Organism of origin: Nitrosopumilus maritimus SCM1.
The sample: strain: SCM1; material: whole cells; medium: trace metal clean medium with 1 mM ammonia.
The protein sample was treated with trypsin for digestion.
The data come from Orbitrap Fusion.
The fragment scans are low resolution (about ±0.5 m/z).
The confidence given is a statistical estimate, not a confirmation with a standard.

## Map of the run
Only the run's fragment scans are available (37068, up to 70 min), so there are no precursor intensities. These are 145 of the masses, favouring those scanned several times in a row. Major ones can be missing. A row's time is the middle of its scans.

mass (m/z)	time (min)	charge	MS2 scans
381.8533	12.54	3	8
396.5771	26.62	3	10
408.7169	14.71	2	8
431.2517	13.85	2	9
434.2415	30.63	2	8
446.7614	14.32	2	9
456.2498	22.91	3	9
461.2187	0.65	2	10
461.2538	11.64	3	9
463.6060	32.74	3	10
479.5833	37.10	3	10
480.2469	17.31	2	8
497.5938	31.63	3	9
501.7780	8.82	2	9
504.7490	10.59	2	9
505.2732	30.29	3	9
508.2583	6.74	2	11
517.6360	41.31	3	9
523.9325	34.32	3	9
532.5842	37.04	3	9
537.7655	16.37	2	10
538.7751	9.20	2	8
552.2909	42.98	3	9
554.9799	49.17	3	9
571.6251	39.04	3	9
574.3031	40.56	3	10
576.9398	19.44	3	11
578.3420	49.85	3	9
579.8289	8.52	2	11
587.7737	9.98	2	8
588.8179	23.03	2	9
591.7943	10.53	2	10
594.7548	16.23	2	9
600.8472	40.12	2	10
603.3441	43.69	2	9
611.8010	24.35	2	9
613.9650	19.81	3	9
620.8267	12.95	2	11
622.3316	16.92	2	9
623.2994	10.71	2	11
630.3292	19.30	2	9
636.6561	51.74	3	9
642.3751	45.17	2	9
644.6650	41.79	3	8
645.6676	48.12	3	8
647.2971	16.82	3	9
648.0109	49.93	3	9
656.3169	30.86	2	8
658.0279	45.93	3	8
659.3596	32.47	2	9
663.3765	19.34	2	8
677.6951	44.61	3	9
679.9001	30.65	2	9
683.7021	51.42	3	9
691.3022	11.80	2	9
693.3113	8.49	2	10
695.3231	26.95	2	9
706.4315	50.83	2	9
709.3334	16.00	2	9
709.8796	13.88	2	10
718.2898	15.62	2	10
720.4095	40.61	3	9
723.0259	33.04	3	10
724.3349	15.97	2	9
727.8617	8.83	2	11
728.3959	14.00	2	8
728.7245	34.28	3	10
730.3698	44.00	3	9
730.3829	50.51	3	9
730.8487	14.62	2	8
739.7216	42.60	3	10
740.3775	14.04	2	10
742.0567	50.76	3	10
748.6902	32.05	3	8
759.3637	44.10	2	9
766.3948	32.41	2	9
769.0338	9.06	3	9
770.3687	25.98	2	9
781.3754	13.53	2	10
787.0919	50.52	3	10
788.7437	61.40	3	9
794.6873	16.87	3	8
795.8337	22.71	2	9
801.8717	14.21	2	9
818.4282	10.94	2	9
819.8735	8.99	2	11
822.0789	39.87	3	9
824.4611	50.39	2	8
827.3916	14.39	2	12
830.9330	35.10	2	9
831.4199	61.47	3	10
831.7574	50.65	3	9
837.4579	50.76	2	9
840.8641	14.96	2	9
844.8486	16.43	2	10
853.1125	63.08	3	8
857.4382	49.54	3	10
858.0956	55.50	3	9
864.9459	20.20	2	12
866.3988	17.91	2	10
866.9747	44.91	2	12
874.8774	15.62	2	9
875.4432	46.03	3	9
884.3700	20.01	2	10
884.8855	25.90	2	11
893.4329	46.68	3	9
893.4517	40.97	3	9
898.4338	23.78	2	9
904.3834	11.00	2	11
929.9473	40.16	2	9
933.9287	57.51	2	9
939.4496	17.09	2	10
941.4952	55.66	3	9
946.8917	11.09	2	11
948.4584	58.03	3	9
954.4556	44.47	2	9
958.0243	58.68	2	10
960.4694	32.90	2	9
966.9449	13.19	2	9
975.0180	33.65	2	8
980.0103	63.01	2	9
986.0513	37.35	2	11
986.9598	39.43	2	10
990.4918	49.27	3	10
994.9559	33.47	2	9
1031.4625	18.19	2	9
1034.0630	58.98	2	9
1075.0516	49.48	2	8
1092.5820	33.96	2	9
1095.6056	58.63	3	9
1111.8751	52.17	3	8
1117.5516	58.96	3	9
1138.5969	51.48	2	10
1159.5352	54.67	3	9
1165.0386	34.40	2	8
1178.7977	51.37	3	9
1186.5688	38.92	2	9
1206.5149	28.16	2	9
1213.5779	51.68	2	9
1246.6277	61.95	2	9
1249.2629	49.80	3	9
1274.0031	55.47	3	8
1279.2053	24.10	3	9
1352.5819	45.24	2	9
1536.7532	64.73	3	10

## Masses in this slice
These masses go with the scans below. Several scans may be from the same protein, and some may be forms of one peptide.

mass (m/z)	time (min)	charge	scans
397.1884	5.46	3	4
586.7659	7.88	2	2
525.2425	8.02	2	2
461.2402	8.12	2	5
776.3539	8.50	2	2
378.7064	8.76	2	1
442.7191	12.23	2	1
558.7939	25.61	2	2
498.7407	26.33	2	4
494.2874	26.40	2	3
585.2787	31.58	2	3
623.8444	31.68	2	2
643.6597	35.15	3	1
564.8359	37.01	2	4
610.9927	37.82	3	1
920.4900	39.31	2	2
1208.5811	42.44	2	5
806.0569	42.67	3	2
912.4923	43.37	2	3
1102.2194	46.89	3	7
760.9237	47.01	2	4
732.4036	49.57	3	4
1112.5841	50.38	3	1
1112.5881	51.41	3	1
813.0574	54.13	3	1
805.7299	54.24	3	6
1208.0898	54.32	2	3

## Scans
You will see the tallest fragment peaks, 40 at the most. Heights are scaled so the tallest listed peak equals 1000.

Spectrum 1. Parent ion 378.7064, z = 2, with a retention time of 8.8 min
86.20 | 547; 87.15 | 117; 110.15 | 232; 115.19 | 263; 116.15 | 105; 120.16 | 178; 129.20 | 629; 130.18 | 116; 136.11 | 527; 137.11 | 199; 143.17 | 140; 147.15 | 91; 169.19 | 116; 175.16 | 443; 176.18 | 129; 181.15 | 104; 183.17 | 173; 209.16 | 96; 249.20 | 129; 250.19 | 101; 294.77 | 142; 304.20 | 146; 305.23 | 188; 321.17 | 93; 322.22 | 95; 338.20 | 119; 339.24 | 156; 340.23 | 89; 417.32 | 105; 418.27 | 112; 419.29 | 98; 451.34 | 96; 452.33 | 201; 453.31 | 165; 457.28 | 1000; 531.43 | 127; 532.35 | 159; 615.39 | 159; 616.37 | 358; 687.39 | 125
Candidates, best first: no reliable match

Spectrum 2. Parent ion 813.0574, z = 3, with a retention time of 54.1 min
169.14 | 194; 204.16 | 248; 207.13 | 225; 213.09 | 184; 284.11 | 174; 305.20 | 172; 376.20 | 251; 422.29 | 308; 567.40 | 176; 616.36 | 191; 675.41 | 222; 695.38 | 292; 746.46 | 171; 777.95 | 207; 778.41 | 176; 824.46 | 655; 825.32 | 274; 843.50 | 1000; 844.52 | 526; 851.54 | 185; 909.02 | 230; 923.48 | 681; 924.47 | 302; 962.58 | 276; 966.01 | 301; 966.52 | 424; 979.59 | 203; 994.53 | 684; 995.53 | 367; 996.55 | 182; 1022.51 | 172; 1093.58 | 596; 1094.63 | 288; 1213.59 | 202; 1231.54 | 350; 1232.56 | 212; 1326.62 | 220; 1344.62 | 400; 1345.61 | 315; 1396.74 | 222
Candidates, best first: no peptide assigned

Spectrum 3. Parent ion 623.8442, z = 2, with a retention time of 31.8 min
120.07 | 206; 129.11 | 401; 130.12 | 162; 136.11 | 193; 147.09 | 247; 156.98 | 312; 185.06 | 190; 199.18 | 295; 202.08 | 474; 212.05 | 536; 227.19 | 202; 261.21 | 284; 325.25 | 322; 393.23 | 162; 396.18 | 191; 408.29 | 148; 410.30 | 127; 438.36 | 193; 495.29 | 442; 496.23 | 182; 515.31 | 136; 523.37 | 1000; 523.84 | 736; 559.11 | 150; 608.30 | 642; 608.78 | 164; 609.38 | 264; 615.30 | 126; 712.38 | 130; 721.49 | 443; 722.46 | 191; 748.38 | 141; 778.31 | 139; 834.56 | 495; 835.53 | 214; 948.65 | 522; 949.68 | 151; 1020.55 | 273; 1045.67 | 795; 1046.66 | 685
Candidates, best first:
1. SNPNLLLSFNK, near certain
Fragment assignments: 523.37 (y9++) | 1045.67 (y9+) | 608.30 (y5+) | 948.65 (y8+) | 834.56 (y7+) | 202.08 (b2+) | 721.49 (y6+) | 495.29 (y4+) | 129.11 (y1-H2O+) | 261.21 (y2+) | 147.09 (y1+) | 835.53 (y7+ iso1) | 120.07 (immonium F) | 396.18 (b4-NH3+) | 722.46 (y6+ iso1) | 185.06 (b2-NH3+) | 496.23 (y4+ iso1) | 949.68 (y8+ iso1) | 408.29 (y3+)

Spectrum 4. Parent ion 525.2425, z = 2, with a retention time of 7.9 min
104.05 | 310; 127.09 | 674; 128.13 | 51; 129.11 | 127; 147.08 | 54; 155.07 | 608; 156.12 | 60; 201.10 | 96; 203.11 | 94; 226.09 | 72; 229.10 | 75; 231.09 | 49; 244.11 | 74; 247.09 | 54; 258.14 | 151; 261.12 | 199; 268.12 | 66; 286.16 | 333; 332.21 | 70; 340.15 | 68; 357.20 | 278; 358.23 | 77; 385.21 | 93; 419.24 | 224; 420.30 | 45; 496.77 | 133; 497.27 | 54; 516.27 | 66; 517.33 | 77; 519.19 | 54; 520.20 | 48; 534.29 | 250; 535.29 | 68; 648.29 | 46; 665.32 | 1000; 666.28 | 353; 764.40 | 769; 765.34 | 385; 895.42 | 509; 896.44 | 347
Candidates, best first:
1. GPMVMDSANK, near certain
Fragment assignments: 665.32 (y6+) | 764.40 (y7+) | 127.09 (a2+) | 155.07 (b2+) | 895.42 (y8+) | 765.34 (y7+ iso1) | 666.28 (y6+ iso1) | 896.44 (y8+ iso1) | 286.16 (b3+) | 104.05 (immonium M) | 357.20 (a4+) | 534.29 (y5+) | 419.24 (y4+) | 261.12 (y2+) | 258.14 (a3+) | 496.77 (y9++) | 129.11 (y1-H2O+) | 385.21 (b4+) | 517.33 (y5-NH3+) | 244.11 (y2-NH3+) | 332.21 (y3+) | 535.29 (y5+ iso1) | 268.12 (b3-H2O+) | 147.08 (y1+) | 648.29 (y6-NH3+) | 420.30 (y4+ iso1)

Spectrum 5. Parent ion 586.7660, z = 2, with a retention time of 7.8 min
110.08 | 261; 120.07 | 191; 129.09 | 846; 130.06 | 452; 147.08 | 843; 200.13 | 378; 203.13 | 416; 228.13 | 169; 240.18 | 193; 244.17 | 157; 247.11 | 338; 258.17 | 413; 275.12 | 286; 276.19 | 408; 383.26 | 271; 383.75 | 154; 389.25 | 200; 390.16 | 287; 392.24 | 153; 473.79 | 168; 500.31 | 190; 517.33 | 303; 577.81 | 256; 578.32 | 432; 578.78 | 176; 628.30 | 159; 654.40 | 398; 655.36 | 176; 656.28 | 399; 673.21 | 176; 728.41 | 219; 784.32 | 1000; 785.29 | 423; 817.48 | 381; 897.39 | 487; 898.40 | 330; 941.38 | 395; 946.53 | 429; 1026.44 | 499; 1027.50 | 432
Candidates, best first:
1. [Gln->pyro-Glu]-QYDEHQIEK, near certain
Fragment assignments: 784.32 (b6+) | 129.09 (y1-H2O+) | 147.08 (y1+) | 1026.44 (b8+) | 897.39 (b7+) | 785.29 (b6+ iso1) | 258.17 (b2-NH3+ or y2-H2O+) | 276.19 (y2+) | 656.28 (b5+) | 654.40 (y5+) | 247.11 (a2+) | 898.40 (y7+) | 517.33 (y4+) | 390.16 (b3+) | 275.12 (b2+) | 383.26 (y6-H2O++) | 110.08 (immonium H) | 577.81 (parent-H2O++) | 389.25 (y3+) | 500.31 (y4-NH3+) | 655.36 (y5+ iso1) | 628.30 (a5+) | 392.24 (y6++)

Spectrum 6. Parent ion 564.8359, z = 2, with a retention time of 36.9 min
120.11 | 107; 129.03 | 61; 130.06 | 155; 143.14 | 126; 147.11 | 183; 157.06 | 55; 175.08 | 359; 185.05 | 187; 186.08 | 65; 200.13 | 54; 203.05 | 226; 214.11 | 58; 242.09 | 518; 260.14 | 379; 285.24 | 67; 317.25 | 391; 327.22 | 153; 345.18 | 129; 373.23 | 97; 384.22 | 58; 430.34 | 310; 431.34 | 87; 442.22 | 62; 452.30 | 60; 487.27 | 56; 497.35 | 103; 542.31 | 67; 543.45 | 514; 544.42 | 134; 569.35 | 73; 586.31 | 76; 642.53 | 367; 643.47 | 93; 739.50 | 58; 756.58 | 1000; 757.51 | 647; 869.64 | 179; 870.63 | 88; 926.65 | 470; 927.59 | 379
Candidates, best first:
1. DSGLNVIIGLK, near certain
Fragment assignments: 756.58 (y7+) | 242.09 (b3-H2O+) | 543.45 (y5+) | 926.65 (y9+) | 317.25 (y3+) | 260.14 (b3+) | 642.53 (y6+) | 175.08 (a2+) | 430.34 (y4+) | 203.05 (b2+) | 185.05 (b2-H2O+) | 147.11 (y1+) | 869.64 (y8+) | 130.06 (y1-NH3+) | 544.42 (y5+ iso1) | 345.18 (a4+) | 373.23 (b4+) | 643.47 (y6+ iso1) | 870.63 (y8+ iso1) | 431.34 (y4+ iso1) | 586.31 (b6+) | 569.35 (b6-NH3+) | 739.50 (y7-NH3+) | 487.27 (b5+)

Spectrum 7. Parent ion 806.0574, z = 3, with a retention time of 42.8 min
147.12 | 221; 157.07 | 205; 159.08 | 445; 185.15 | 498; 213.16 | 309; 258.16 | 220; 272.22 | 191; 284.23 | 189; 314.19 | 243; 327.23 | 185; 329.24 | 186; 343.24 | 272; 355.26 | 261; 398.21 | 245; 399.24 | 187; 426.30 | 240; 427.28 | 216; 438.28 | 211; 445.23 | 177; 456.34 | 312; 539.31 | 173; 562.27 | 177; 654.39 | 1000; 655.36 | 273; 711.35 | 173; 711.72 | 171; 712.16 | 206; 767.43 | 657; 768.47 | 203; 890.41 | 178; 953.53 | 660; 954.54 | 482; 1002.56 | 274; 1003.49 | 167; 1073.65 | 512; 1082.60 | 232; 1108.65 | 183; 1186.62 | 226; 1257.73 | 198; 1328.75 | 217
Candidates, best first:
1. VLTMIQDGTFNNEWISEYQK, near certain
Fragment assignments: 654.39 (y5+) | 953.53 (y7+) | 767.43 (y6+) | 185.15 (a2+) | 954.54 (y7+ iso1) | 159.08 (immonium W) | 213.16 (b2+) | 655.36 (y5+ iso1) | 314.19 (b3+) | 1082.60 (y8+) | 147.12 (y1+) | 258.16 (y2-NH3+) | 438.28 (y3+) | 768.47 (y6+ iso1) | 284.23 (y4++) | 445.23 (b4+)

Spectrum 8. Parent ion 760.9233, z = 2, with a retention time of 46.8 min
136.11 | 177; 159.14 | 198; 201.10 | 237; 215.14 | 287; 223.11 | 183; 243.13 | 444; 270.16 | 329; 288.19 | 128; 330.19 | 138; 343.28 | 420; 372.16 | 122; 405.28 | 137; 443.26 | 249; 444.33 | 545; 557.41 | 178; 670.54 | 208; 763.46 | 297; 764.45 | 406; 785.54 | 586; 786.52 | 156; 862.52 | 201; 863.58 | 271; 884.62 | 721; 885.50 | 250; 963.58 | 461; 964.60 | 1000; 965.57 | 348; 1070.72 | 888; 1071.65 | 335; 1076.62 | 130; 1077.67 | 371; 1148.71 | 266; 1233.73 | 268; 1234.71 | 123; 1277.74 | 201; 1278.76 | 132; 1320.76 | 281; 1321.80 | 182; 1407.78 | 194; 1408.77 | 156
Candidates, best first:
1. LSSYWVDLITPVK, near certain
Fragment assignments: 964.60 (b8+) | 1070.72 (y9+) | 884.62 (y8+) | 785.54 (y7+) | 444.33 (y4+) | 343.28 (y3+) | 1077.67 (b9+) | 965.57 (b8+ iso1) | 1071.65 (y9+ iso1) | 270.16 (b3-H2O+) | 1320.76 (y11+) | 1233.73 (y10+) | 885.50 (y8+ iso1) | 201.10 (b2+) | 670.54 (y6+) | 159.14 (immonium W) | 1407.78 (y12+) | 1321.80 (y11+ iso1) | 557.41 (y5+) | 136.11 (immonium Y) | 786.52 (y7+ iso1) | 1408.77 (y12+ iso1) | 288.19 (b3+) | 1234.71 (y10+ iso1)

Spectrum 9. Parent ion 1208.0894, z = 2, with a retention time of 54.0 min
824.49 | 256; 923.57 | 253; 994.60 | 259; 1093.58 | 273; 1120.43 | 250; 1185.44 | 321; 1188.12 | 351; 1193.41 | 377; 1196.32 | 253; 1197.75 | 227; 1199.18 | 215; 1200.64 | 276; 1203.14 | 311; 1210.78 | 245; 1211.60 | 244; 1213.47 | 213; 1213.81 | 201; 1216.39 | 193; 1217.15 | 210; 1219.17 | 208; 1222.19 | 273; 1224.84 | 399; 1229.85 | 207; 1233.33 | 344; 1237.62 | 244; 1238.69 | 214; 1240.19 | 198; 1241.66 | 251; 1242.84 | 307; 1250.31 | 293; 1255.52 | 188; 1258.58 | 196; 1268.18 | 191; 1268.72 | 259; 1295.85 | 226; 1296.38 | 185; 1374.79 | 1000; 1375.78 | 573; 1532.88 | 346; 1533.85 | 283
Candidates, best first:
1. ETYLDNFGTPAIVAVEQDFTGK, very likely
Fragment assignments: 1374.79 (y13+) | 1375.78 (y13+ iso1) | 1532.88 (y15+) | 1533.85 (y15+ iso1) | 1093.58 (y10+) | 994.60 (y9+) | 824.49 (y7+) | 923.57 (y8+) | 1199.18 (parent-H2O++)

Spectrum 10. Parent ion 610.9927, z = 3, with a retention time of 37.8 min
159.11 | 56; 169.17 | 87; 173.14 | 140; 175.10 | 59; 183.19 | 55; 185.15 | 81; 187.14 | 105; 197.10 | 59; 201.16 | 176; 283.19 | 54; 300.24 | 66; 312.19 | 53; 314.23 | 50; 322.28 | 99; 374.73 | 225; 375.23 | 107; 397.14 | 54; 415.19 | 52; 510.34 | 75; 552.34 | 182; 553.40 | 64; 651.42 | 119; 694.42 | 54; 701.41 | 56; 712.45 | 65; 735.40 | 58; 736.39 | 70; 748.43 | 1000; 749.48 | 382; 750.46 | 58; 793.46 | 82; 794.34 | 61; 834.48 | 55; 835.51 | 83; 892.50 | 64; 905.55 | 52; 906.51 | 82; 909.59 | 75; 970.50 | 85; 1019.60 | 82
Candidates, best first:
1. EVGEILASGNIPVTEFR, near certain
Fragment assignments: 748.43 (y6+) | 749.48 (y6+ iso1) | 374.73 (y6++) | 552.34 (y4+) | 201.16 (a2+) | 651.42 (y5+) | 322.28 (y2+) | 970.50 (b10+) | 510.34 (b5-H2O+) | 712.45 (b7+) | 553.40 (y4+ iso1) | 175.10 (y1+) | 397.14 (b4-H2O+) | 694.42 (b7-H2O+) | 415.19 (b4+)

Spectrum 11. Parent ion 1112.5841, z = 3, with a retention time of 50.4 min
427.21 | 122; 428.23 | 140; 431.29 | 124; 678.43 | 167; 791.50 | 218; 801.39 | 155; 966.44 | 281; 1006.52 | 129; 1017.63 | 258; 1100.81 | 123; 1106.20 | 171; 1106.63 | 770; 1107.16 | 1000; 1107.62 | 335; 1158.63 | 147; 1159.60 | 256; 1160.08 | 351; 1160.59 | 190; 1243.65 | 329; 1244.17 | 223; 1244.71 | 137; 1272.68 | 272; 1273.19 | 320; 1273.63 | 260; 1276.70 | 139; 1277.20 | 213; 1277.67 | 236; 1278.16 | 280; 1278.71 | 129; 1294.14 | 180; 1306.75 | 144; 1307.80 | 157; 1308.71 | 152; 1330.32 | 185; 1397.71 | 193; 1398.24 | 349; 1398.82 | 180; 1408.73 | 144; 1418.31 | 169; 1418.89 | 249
Candidates, best first:
1. QADIIHILIPDMIQGQVYKDEIGPNLSEGK isolated at M+1, toss-up
2. QADIIHILIPDMIQGQ[Deamidated]VYKDEIGPNLSEGK, long shot
3. QADIIHILIPDMIQ[Deamidated]GQVYKDEIGPNLSEGK, long shot
Fragment assignments for the leading candidate: 1106.63 (parent-H2O+++) | 1272.68 (y23++) | 1017.63 (b9+) | 1159.60 (y21++) | 791.50 (b7+) | 1397.71 (y25++) | 678.43 (b6+) | 801.39 (y8+) | 1158.63 (y11+) | 428.23 (b4+)

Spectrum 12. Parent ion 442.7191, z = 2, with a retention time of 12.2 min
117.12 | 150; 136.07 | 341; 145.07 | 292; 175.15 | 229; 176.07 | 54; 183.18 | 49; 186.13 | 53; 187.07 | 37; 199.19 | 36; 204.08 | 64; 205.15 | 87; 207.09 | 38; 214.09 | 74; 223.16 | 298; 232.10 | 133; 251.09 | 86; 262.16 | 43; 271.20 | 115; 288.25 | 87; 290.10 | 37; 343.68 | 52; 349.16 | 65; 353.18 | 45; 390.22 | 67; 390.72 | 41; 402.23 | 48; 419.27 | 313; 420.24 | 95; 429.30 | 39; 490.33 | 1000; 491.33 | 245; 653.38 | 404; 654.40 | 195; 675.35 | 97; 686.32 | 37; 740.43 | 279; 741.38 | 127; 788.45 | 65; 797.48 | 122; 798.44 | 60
Candidates, best first:
1. SGSYAMLR, near certain
Fragment assignments: 490.33 (y4+) | 653.38 (y5+) | 136.07 (immonium Y) | 419.27 (y3+) | 145.07 (b2+) | 740.43 (y6+) | 491.33 (y4+ iso1) | 175.15 (y1+) | 654.40 (y5+ iso1) | 117.12 (a2+) | 232.10 (b3+) | 741.38 (y6+ iso1) | 797.48 (y7+) | 271.20 (y2-NH3+) | 420.24 (y3+ iso1) | 288.25 (y2+) | 214.09 (b3-H2O+) | 390.22 (y7-H2O++) | 204.08 (a3+) | 798.44 (y7+ iso1) | 402.23 (y3-NH3+)

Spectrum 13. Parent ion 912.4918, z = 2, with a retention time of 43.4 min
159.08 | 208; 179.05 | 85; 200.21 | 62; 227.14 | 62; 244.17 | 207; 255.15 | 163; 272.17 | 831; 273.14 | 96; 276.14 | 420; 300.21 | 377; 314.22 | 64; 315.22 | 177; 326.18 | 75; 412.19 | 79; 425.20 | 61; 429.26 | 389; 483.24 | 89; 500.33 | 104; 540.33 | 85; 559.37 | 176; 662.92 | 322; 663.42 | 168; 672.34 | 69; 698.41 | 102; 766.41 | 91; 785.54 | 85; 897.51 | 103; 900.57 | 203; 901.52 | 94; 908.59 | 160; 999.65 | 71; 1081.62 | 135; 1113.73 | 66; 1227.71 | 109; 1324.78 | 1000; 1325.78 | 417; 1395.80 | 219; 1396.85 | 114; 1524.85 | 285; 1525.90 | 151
Candidates, best first:
1. WIEAPNNVDLIMIAPK, near certain
Fragment assignments: 1324.78 (y12+) | 272.17 (a2+) | 1325.78 (y12+ iso1) | 429.26 (b3+) | 300.21 (b2+) | 662.92 (y12++) | 1524.85 (y14+) | 1395.80 (y13+) | 244.17 (y2+) | 900.57 (y8+) | 315.22 (y3+) | 559.37 (y5+) | 1525.90 (y14+ iso1) | 1396.85 (y13+ iso1) | 1227.71 (y11+) | 500.33 (b4+) | 698.41 (y13++) | 901.52 (y8+ iso1) | 483.24 (b4-NH3+) | 785.54 (y7+) | 412.19 (b3-NH3+) | 999.65 (y9+) | 672.34 (y6+) | 1113.73 (y10+) | 227.14 (y2-NH3+)

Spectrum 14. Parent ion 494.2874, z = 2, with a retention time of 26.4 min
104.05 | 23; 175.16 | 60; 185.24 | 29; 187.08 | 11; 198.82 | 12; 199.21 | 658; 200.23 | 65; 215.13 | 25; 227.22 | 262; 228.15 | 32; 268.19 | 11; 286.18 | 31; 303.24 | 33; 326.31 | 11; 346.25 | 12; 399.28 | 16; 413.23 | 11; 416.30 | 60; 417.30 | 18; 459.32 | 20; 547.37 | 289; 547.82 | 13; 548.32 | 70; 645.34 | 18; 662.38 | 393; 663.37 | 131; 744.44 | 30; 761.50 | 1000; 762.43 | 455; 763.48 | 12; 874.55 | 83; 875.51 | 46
Candidates, best first:
1. LIVDMIQR, near certain
Fragment assignments: 761.50 (y6+) | 199.21 (a2+) | 762.43 (y6+ iso1) | 662.38 (y5+) | 547.37 (y4+) | 227.22 (b2+) | 663.37 (y5+ iso1) | 874.55 (y7+) | 416.30 (y3+) | 175.16 (y1+) | 875.51 (y7+ iso1) | 303.24 (y2+) | 286.18 (y2-NH3+) | 744.44 (y6-NH3+) | 104.05 (immonium M) | 417.30 (y3+ iso1) | 326.31 (b3+)

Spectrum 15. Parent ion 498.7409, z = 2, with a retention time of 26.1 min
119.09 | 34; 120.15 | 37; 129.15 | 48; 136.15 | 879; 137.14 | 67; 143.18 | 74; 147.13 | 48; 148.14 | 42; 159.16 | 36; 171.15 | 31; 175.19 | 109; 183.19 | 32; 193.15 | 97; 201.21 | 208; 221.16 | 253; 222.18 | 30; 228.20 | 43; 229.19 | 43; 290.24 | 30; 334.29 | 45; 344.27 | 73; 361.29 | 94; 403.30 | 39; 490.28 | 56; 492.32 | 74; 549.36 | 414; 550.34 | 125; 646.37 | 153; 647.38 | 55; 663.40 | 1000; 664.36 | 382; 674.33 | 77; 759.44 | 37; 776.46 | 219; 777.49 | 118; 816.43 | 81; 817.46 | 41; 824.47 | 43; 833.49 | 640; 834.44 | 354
Candidates, best first:
1. YGINGMWR, near certain
Fragment assignments: 663.40 (y5+) | 833.49 (y7+) | 549.36 (y4+) | 664.36 (y5+ iso1) | 834.44 (y7+ iso1) | 221.16 (b2+) | 776.46 (y6+) | 646.37 (y5-NH3+) | 550.34 (y4+ iso1) | 777.49 (y6+ iso1) | 175.19 (y1+) | 193.15 (a2+) | 361.29 (y2+) | 816.43 (y7-NH3+) | 492.32 (y3+) | 344.27 (y2-NH3+) | 647.38 (y5-NH3+ iso1) | 334.29 (b3+) | 817.46 (y7-NH3+ iso1) | 759.44 (y6-NH3+) | 159.16 (immonium W)

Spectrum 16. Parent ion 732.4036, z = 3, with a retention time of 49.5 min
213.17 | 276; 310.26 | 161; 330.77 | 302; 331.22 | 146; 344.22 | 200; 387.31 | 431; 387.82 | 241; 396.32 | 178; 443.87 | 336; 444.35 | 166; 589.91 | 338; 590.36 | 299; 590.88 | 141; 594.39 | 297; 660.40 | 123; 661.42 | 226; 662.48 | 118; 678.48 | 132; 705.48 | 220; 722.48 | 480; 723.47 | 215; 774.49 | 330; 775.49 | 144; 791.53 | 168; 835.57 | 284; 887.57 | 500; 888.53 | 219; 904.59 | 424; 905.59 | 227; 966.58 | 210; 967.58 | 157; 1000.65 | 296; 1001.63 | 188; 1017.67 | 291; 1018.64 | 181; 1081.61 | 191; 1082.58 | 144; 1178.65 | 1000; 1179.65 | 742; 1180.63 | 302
Candidates, best first:
1. QADIIHILIPDMIQGQVYK, near certain
Fragment assignments: 1178.65 (y10+) | 1179.65 (y10+ iso1) | 887.57 (b8-NH3+) | 722.48 (y6+) | 904.59 (b8+) | 589.91 (y10++) | 774.49 (b7-NH3+) | 594.39 (y5+) | 1000.65 (b9-NH3+) | 1017.67 (b9+) | 835.57 (y7+) | 905.59 (b8+ iso1) | 661.42 (b6-NH3+) | 705.48 (y6-NH3+) | 888.53 (b8-NH3+ iso1) | 723.47 (y6+ iso1) | 966.58 (y8+) | 1081.61 (y9+) | 1001.63 (b9-NH3+ iso1) | 1018.64 (b9+ iso1) | 396.32 (b7++) | 791.53 (b7+) | 310.26 (y2+) | 967.58 (y8+ iso1) | 775.49 (b7-NH3+ iso1) | 1082.58 (y9+ iso1) | 678.48 (b6+) | 660.40 (b6-H2O+) | 662.48 (b6-NH3+ iso1)

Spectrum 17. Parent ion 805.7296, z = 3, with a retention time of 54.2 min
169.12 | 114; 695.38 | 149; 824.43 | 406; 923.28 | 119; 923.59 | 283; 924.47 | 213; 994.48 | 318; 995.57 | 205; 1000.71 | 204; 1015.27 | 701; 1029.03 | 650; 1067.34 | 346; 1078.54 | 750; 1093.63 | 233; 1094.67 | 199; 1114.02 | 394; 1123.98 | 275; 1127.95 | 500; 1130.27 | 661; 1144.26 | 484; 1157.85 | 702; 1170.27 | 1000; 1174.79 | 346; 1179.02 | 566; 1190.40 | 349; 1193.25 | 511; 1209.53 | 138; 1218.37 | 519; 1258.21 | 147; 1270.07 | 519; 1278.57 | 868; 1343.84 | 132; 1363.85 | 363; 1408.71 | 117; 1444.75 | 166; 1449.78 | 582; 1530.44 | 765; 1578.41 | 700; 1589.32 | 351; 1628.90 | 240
Same neutral mass as scan 9, in a different charge state and at about the same time. Shared peaks include scan 9's y7+, y8+, y9+ and y10+.
Candidates, best first:
1. ETYLDNFGTPAIVAVEQDFTGK, very likely
Fragment assignments: 824.43 (y7+) | 994.48 (y9+) | 923.59 (y8+) | 1093.63 (y10+) | 924.47 (y8+ iso1) | 995.57 (y9+ iso1) | 1094.67 (y10+ iso1) | 695.38 (y6+) | 1209.53 (b11+)

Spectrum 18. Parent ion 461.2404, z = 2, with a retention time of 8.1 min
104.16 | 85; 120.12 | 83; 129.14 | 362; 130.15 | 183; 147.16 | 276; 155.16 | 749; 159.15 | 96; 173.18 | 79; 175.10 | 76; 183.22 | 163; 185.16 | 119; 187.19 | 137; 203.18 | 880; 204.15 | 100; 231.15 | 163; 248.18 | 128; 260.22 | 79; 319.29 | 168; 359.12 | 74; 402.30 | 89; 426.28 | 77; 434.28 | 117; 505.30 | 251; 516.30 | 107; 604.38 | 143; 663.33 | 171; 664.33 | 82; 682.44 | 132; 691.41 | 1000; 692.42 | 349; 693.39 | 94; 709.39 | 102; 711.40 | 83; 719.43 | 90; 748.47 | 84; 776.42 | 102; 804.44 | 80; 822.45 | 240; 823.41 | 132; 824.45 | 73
Candidates, best first:
1. VMSVADATK, near certain
Fragment assignments: 691.41 (y7+) | 203.18 (a2+) | 129.14 (y1-H2O+) | 692.42 (y7+ iso1) | 147.16 (y1+) | 505.30 (y5+) | 822.45 (y8+) | 319.29 (y3+) | 231.15 (b2+) | 604.38 (y6+) | 823.41 (y8+ iso1) | 248.18 (y2+) | 434.28 (y4+) | 104.16 (immonium M) | 804.44 (y8-H2O+)

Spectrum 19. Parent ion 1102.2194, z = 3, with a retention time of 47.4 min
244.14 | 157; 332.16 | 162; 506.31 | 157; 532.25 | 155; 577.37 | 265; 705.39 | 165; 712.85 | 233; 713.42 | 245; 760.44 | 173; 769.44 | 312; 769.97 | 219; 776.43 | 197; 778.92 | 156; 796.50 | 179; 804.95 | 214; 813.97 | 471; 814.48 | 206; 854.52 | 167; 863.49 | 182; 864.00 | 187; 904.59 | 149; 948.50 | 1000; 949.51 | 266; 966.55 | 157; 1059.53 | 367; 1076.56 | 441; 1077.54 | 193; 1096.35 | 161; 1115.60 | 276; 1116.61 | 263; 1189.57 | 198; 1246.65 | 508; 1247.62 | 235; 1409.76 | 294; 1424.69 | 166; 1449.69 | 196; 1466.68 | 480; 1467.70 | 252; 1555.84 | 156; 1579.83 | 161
Candidates, best first:
1. DTDISLDPIKDQTIAVIGYGIQGDAQANNMK, near certain
Fragment assignments: 948.50 (y9+) | 1246.65 (y12+) | 1466.68 (y14+) | 813.97 (b15++) | 1076.56 (y10+) | 1059.53 (y10-NH3+) | 769.44 (b14-H2O++) | 1409.76 (y13+) | 949.51 (y9+ iso1) | 577.37 (y5+) | 1467.70 (y14+ iso1) | 1247.62 (y12+ iso1) | 804.95 (b15-H2O++) | 1189.57 (y11+) | 776.43 (y7+) | 1449.69 (y14-NH3+) | 1077.54 (y10+ iso1) | 863.49 (b16++) | 760.44 (b7+) | 854.52 (b16-H2O++) | 1424.69 (b13-H2O+) | 705.39 (y6+) | 332.16 (b3+) | 1096.35 (parent-H2O+++) | 1579.83 (y15+) | 506.31 (y4+) | 1555.84 (b14+) | 532.25 (b5+)

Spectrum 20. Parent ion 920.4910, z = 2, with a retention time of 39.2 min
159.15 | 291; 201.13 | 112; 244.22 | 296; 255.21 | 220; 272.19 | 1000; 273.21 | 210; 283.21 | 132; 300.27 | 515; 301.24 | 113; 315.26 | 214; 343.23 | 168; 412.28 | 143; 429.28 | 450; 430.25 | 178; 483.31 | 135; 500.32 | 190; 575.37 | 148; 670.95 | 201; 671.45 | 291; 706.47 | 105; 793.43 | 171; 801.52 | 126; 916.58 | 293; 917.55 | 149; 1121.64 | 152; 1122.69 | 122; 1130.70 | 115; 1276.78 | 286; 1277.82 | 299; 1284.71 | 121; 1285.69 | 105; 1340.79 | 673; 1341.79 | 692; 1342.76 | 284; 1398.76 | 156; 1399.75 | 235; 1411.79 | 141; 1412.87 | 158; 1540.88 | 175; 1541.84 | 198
Against scan 13, this peptide measures about 16.00 Da heavier. Shared peaks include that scan's b2+, b3+, b4+, y2+ and y3+. Moved by the same mass, divided by the ion's charge: scan 13's y5+ to 575.37, y7+ to 801.52, y8+ to 916.58, y12+ to 1340.79, y12++ to 670.95.
Candidates, best first:
1. WIEAPNNVDLIM[Oxidation]IAPK, near certain
Fragment assignments: 272.19 (a2+) | 1341.79 (y12+ iso1) | 1340.79 (y12+) | 300.27 (b2+) | 429.28 (b3+) | 244.22 (y2+) | 916.58 (y8+) | 315.26 (y3+) | 670.95 (y12++) | 1541.84 (y14+ iso1) | 500.32 (b4+) | 430.25 (b3+ iso1) | 1540.88 (y14+) | 1412.87 (b12+) | 917.55 (y8+ iso1) | 575.37 (y5+) | 412.28 (b3-NH3+) | 1411.79 (y13+) | 483.31 (b4-NH3+) | 283.21 (b2-NH3+) | 801.52 (y7+) | 706.47 (y13++)

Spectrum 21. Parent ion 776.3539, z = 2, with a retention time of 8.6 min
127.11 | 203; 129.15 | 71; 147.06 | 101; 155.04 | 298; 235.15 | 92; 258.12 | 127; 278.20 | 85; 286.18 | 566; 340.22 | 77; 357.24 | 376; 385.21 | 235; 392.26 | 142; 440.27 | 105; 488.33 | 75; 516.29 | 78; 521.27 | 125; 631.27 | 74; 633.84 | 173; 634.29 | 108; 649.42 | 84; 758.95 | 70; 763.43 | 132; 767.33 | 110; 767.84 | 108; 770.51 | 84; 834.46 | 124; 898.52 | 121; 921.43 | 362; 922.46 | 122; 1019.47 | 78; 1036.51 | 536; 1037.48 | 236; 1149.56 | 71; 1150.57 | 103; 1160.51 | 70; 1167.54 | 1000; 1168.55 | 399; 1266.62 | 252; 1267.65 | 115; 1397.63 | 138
Against scan 4, this peptide measures about 502.22 Da heavier. Shared peaks include that scan's b2+, b3+, b4+ and y1+. Shifted by that mass: scan 4's y2+ to 763.43 (y6+ here), y3+ to 834.46 (y7+ here), y4+ to 921.43 (y8+ here), y5+ to 1036.51 (y9+ here), y6+ to 1167.54 (y10+ here).
Candidates, best first:
1. GPMVMDSANKENMK, near certain
Fragment assignments: 1167.54 (y10+) | 286.18 (b3+) | 1036.51 (y9+) | 1168.55 (y10+ iso1) | 357.24 (a4+) | 921.43 (y8+) | 155.04 (b2+) | 1266.62 (y11+) | 1037.48 (y9+ iso1) | 385.21 (b4+) | 127.11 (a2+) | 633.84 (y11++) | 392.26 (y3+) | 1397.63 (y12+) | 763.43 (y6+) | 258.12 (a3+) | 521.27 (y4+) | 834.46 (y7+) | 922.46 (y8+ iso1) | 1267.65 (y11+ iso1) | 767.33 (parent-H2O++) | 1150.57 (y10-NH3+) | 147.06 (y1+) | 278.20 (y2+) | 649.42 (y5+) | 516.29 (b5+) | 1019.47 (y9-NH3+) | 488.33 (a5+) | 631.27 (b6+) | 1149.56 (y10-H2O+) | 129.15 (y1-H2O+) | 1160.51 (b11+)

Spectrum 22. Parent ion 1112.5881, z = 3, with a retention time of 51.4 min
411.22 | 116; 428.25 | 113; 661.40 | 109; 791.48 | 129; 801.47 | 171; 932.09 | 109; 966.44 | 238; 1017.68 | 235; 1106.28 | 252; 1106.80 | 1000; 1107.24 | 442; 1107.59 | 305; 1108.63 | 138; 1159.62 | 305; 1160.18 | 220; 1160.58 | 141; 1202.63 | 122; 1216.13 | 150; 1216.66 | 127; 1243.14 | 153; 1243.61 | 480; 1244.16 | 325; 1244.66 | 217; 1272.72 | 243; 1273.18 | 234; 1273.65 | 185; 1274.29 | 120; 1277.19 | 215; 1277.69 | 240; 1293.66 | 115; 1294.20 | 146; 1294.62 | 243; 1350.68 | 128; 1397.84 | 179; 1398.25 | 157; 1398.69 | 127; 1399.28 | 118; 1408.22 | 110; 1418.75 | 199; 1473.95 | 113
Candidates, best first:
1. QADIIHILIPDMIQGQVYKDEIGPNLSEGK isolated at M+1, toss-up
Fragment assignments: 1159.62 (y21++) | 1106.28 (parent-H2O+++) | 1272.72 (y23++) | 1017.68 (b9+) | 1397.84 (y25++) | 801.47 (y8+) | 1216.13 (y22++) | 791.48 (b7+) | 411.22 (b4-NH3+) | 1473.95 (b13+) | 428.25 (b4+) | 661.40 (b6-NH3+)

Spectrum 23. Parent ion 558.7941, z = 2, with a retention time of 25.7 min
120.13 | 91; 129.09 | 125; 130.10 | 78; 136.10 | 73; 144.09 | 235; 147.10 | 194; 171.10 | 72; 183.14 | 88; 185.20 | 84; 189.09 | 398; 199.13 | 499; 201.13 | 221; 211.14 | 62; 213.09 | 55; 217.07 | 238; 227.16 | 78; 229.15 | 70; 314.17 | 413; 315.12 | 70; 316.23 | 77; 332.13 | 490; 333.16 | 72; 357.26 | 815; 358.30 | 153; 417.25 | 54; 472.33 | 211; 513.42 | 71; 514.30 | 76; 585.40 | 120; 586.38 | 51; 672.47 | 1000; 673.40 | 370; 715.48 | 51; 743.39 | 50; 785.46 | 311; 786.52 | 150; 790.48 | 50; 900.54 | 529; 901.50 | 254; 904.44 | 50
Candidates, best first:
1. DTDISLDPIK, near certain
Fragment assignments: 672.47 (y6+) | 357.26 (y3+) | 900.54 (y8+) | 199.13 (b2-H2O+) | 332.13 (b3+) | 314.17 (b3-H2O+) | 189.09 (a2+) | 673.40 (y6+ iso1) | 785.46 (y7+) | 901.50 (y8+ iso1) | 217.07 (b2+) | 472.33 (y4+) | 147.10 (y1+) | 358.30 (y3+ iso1) | 786.52 (y7+ iso1) | 129.09 (y1-H2O+) | 585.40 (y5+) | 514.30 (b5-H2O+) | 417.25 (a4+) | 586.38 (y5+ iso1)

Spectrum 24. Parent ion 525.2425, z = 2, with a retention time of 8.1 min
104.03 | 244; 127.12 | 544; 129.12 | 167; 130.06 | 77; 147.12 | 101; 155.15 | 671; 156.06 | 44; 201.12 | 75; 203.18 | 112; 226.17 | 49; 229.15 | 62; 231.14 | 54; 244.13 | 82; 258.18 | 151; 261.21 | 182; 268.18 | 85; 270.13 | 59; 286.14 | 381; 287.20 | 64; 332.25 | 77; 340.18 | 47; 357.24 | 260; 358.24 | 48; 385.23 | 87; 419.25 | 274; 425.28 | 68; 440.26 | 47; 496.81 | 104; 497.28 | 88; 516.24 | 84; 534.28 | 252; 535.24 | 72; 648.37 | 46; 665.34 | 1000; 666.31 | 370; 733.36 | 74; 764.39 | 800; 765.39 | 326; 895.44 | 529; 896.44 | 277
The same precursor as scan 4 and at about the same time. Shared peaks include that scan's y2+, y3+, y4+, y5+, y6+, y7+, y8+ and y9++.
Candidates, best first:
1. GPMVMDSANK, near certain
Fragment assignments: 665.34 (y6+) | 764.39 (y7+) | 155.15 (b2+) | 127.12 (a2+) | 895.44 (y8+) | 286.14 (b3+) | 666.31 (y6+ iso1) | 765.39 (y7+ iso1) | 896.44 (y8+ iso1) | 419.25 (y4+) | 357.24 (a4+) | 534.28 (y5+) | 104.03 (immonium M) | 261.21 (y2+) | 129.12 (y1-H2O+) | 258.18 (a3+) | 496.81 (y9++) | 147.12 (y1+) | 385.23 (b4+) | 268.18 (b3-H2O+) | 244.13 (y2-NH3+) | 332.25 (y3+) | 535.24 (y5+ iso1) | 648.37 (y6-NH3+)

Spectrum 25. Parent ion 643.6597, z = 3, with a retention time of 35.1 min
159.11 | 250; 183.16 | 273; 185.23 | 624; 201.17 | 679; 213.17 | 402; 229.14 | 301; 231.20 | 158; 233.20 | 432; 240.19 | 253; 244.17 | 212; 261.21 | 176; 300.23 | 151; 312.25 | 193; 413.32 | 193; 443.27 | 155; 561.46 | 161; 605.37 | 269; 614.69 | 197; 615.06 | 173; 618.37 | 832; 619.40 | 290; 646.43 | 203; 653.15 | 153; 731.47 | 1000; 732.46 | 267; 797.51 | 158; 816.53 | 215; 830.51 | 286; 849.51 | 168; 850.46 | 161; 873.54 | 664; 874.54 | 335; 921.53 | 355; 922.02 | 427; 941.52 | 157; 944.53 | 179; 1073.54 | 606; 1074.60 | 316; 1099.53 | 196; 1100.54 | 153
Candidates, best first:
1. EKPDVTWDQVIGLDDAK, very likely
Fragment assignments: 731.47 (y7+) | 618.37 (y6+) | 201.17 (y2-NH3+) | 1073.54 (y10+) | 1074.60 (y10+ iso1) | 619.40 (y6+ iso1) | 830.51 (y8+) | 732.46 (y7+ iso1) | 240.19 (b2-H2O+) | 159.11 (immonium W) | 1099.53 (b9+) | 561.46 (y5+) | 941.52 (y9-NH3+) | 1100.54 (b9+ iso1)

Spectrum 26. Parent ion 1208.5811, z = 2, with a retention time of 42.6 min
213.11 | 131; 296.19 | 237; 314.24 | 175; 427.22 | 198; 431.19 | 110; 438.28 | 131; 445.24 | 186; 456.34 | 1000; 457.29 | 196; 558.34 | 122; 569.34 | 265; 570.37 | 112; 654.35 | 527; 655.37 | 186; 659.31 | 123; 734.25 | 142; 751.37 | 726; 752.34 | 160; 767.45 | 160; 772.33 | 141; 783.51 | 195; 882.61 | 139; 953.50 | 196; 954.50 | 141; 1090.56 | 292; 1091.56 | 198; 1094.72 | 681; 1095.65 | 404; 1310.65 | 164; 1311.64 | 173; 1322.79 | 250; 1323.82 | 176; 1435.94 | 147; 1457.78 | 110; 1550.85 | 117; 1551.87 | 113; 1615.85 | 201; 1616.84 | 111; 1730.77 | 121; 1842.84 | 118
The same neutral mass as scan 7, at another charge and at about the same time. The peaks in common include that scan's b2+, b3+, b4+, y3+, y5+, y6+ and y7+.
Candidates, best first:
1. VLTMIQDGTFNNEWISEYQK, near certain
Fragment assignments: 654.35 (y5+) | 296.19 (b3-H2O+) | 1615.85 (y13+) | 427.22 (b4-H2O+) | 953.50 (y7+) | 783.51 (b7-H2O+) | 445.24 (b4+) | 655.37 (y5+ iso1) | 314.24 (b3+) | 1310.65 (y10+) | 767.45 (y6+) | 954.50 (y7+ iso1) | 438.28 (y3+) | 213.11 (b2+) | 558.34 (b5+) | 1730.77 (y14+) | 1616.84 (y13+ iso1) | 1457.78 (y11+)

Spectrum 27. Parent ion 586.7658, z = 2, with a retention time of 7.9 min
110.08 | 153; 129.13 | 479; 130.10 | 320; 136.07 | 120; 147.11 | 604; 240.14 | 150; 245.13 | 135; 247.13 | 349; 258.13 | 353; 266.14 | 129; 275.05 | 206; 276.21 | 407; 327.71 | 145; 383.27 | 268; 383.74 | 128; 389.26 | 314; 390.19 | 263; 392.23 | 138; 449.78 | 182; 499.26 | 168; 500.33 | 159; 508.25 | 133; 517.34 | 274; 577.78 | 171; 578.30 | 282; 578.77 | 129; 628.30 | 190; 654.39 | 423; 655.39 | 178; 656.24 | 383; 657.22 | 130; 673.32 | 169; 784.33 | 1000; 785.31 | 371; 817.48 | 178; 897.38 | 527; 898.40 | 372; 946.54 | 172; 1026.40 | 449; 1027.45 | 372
The same precursor as scan 5 and at about the same time. The peaks in common include that scan's b8+, y1+, y2+, y3+, y4+, y5+, y6++ and y7+.
Candidates, best first:
1. [Gln->pyro-Glu]-QYDEHQIEK, near certain
Fragment assignments: 784.33 (b6+) | 147.11 (y1+) | 897.38 (b7+) | 129.13 (y1-H2O+) | 1026.40 (b8+) | 654.39 (y5+) | 276.21 (y2+) | 656.24 (b5+) | 898.40 (y7+) | 1027.45 (b8+ iso1) | 785.31 (b6+ iso1) | 258.13 (b2-NH3+) | 247.13 (a2+) | 389.26 (y3+) | 517.34 (y4+) | 383.27 (y6-H2O++) | 390.19 (b3+) | 275.05 (b2+) | 449.78 (y7++) | 655.39 (y5+ iso1) | 577.78 (parent-H2O++) | 499.26 (y4-H2O+) | 110.08 (immonium H) | 327.71 (y5++) | 392.23 (y6++) | 657.22 (b5+ iso1) | 136.07 (immonium Y)

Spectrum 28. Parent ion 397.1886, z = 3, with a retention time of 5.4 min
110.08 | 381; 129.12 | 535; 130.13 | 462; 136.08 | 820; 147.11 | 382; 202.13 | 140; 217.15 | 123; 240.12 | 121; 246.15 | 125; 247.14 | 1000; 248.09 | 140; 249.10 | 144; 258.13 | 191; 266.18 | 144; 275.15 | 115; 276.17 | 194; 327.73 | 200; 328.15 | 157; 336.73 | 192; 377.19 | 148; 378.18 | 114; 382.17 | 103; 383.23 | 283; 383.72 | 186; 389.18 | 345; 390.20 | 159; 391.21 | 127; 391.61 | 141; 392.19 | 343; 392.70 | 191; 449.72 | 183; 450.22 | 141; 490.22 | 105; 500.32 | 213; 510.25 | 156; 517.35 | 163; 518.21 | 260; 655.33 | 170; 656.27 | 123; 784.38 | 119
Against scan 5, the neutral mass is about 17.03 Da heavier. Recurring here: that scan's y1+, y2+, y3+, y4+ and y6++.
Candidates, best first:
1. QYDEHQIEK, near certain
Fragment assignments: 136.08 (immonium Y) | 129.12 (y1-H2O+) | 147.11 (y1+) | 110.08 (immonium H) | 389.18 (y3+) | 392.19 (y6++) | 518.21 (b4-H2O+) | 327.73 (y5++) | 276.17 (y2+) | 258.13 (y2-H2O+) | 449.72 (y7++) | 517.35 (y4+) | 275.15 (b2-NH3+)

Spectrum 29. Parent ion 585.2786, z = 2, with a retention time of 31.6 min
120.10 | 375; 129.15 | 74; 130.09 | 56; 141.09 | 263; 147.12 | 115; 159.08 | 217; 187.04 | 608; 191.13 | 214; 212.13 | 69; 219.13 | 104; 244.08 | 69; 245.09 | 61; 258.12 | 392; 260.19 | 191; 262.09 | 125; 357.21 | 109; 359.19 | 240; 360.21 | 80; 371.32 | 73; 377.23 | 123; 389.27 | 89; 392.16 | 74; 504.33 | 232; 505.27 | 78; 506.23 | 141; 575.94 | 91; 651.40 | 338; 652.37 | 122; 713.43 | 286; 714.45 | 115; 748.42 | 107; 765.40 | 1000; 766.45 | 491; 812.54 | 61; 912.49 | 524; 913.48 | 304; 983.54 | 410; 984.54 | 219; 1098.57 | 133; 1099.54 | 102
Candidates, best first:
1. ADAFNFDELK, near certain
Fragment assignments: 765.40 (y6+) | 187.04 (b2+) | 912.49 (y7+) | 766.45 (y6+ iso1) | 983.54 (y8+) | 258.12 (b3+) | 120.10 (immonium F) | 651.40 (y5+) | 913.48 (y7+ iso1) | 504.33 (y4+) | 984.54 (y8+ iso1) | 159.08 (a2+) | 260.19 (y2+) | 1098.57 (y9+) | 377.23 (a4+) | 652.37 (y5+ iso1) | 147.12 (y1+) | 748.42 (y6-NH3+) | 1099.54 (y9+ iso1) | 389.27 (y3+) | 505.27 (y4+ iso1) | 129.15 (y1-H2O+) | 371.32 (y3-H2O+)

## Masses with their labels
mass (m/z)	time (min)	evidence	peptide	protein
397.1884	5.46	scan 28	QYDEHQIEK	ilvC
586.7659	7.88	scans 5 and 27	[Gln->pyro-Glu]-QYDEHQIEK	ilvC
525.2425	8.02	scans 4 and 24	GPMVMDSANK	ilvC
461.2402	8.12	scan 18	VMSVADATK	ilvC
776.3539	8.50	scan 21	GPMVMDSANKENMK	ilvC
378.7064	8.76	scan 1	unassigned	-
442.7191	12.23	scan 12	SGSYAMLR	NAD-dependent epimerase/dehydratase (A9A3E1)
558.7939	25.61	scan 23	DTDISLDPIK	ilvC
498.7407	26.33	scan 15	YGINGMWR	ilvC
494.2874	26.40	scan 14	LIVDMIQR	ilvC
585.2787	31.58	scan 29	ADAFNFDELK	NAD-dependent epimerase/dehydratase (A9A3E1)
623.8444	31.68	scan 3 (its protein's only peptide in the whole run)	SNPNLLLSFNK	Iron (Metal) dependent repressor, DtxR family (A9A1P5) (rests on one peptide)
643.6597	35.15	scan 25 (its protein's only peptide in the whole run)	EKPDVTWDQVIGLDDAK	AAA ATPase central domain protein (A9A4K6) (rests on one peptide)
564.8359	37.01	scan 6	DSGLNVIIGLK	ilvC
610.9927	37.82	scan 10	EVGEILASGNIPVTEFR	NAD-dependent epimerase/dehydratase (A9A3E1)
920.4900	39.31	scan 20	WIEAPNNVDLIM[Oxidation]IAPK	ilvC
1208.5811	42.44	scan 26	VLTMIQDGTFNNEWISEYQK	ilvC
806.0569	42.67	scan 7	VLTMIQDGTFNNEWISEYQK	ilvC
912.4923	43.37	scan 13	WIEAPNNVDLIMIAPK	ilvC
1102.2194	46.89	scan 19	DTDISLDPIKDQTIAVIGYGIQGDAQANNMK	ilvC
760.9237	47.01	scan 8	LSSYWVDLITPVK	NAD-dependent epimerase/dehydratase (A9A3E1)
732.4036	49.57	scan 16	QADIIHILIPDMIQGQVYK	ilvC
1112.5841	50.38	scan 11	QADIIHILIPDMIQGQVYKDEIGPNLSEGK isolated at M+1 (only a guess)	ilvC, if the peptide is right
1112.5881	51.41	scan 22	QADIIHILIPDMIQGQVYKDEIGPNLSEGK isolated at M+1 (uncertain)	ilvC, if the peptide is right
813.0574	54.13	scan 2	unassigned	-
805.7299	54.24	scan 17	ETYLDNFGTPAIVAVEQDFTGK	ilvC
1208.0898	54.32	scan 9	ETYLDNFGTPAIVAVEQDFTGK	ilvC

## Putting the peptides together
- Scans 4, 5, 6, 7, 9, 13, 14, 15, 16, 17, 18, 19, 20, 21, 23, 24, 26, 27 and 28: 13 peptides of Ketol-acid reductoisomerase (NADP(+)) (ilvC, A9A2E4). These scans cover residues 7-48, 64-91, 116-131, 139-160, 234-249, 263-276, 278-297 and 309-317 of its 332 residues. Scans 11 and 22 may belong here too.
- Scans 8, 10, 12 and 29: 4 peptides of NAD-dependent epimerase/dehydratase (Nmar_0977, A9A3E1). These scans cover residues 61-70, 141-157, 166-173 and 255-267 of its 459 residues.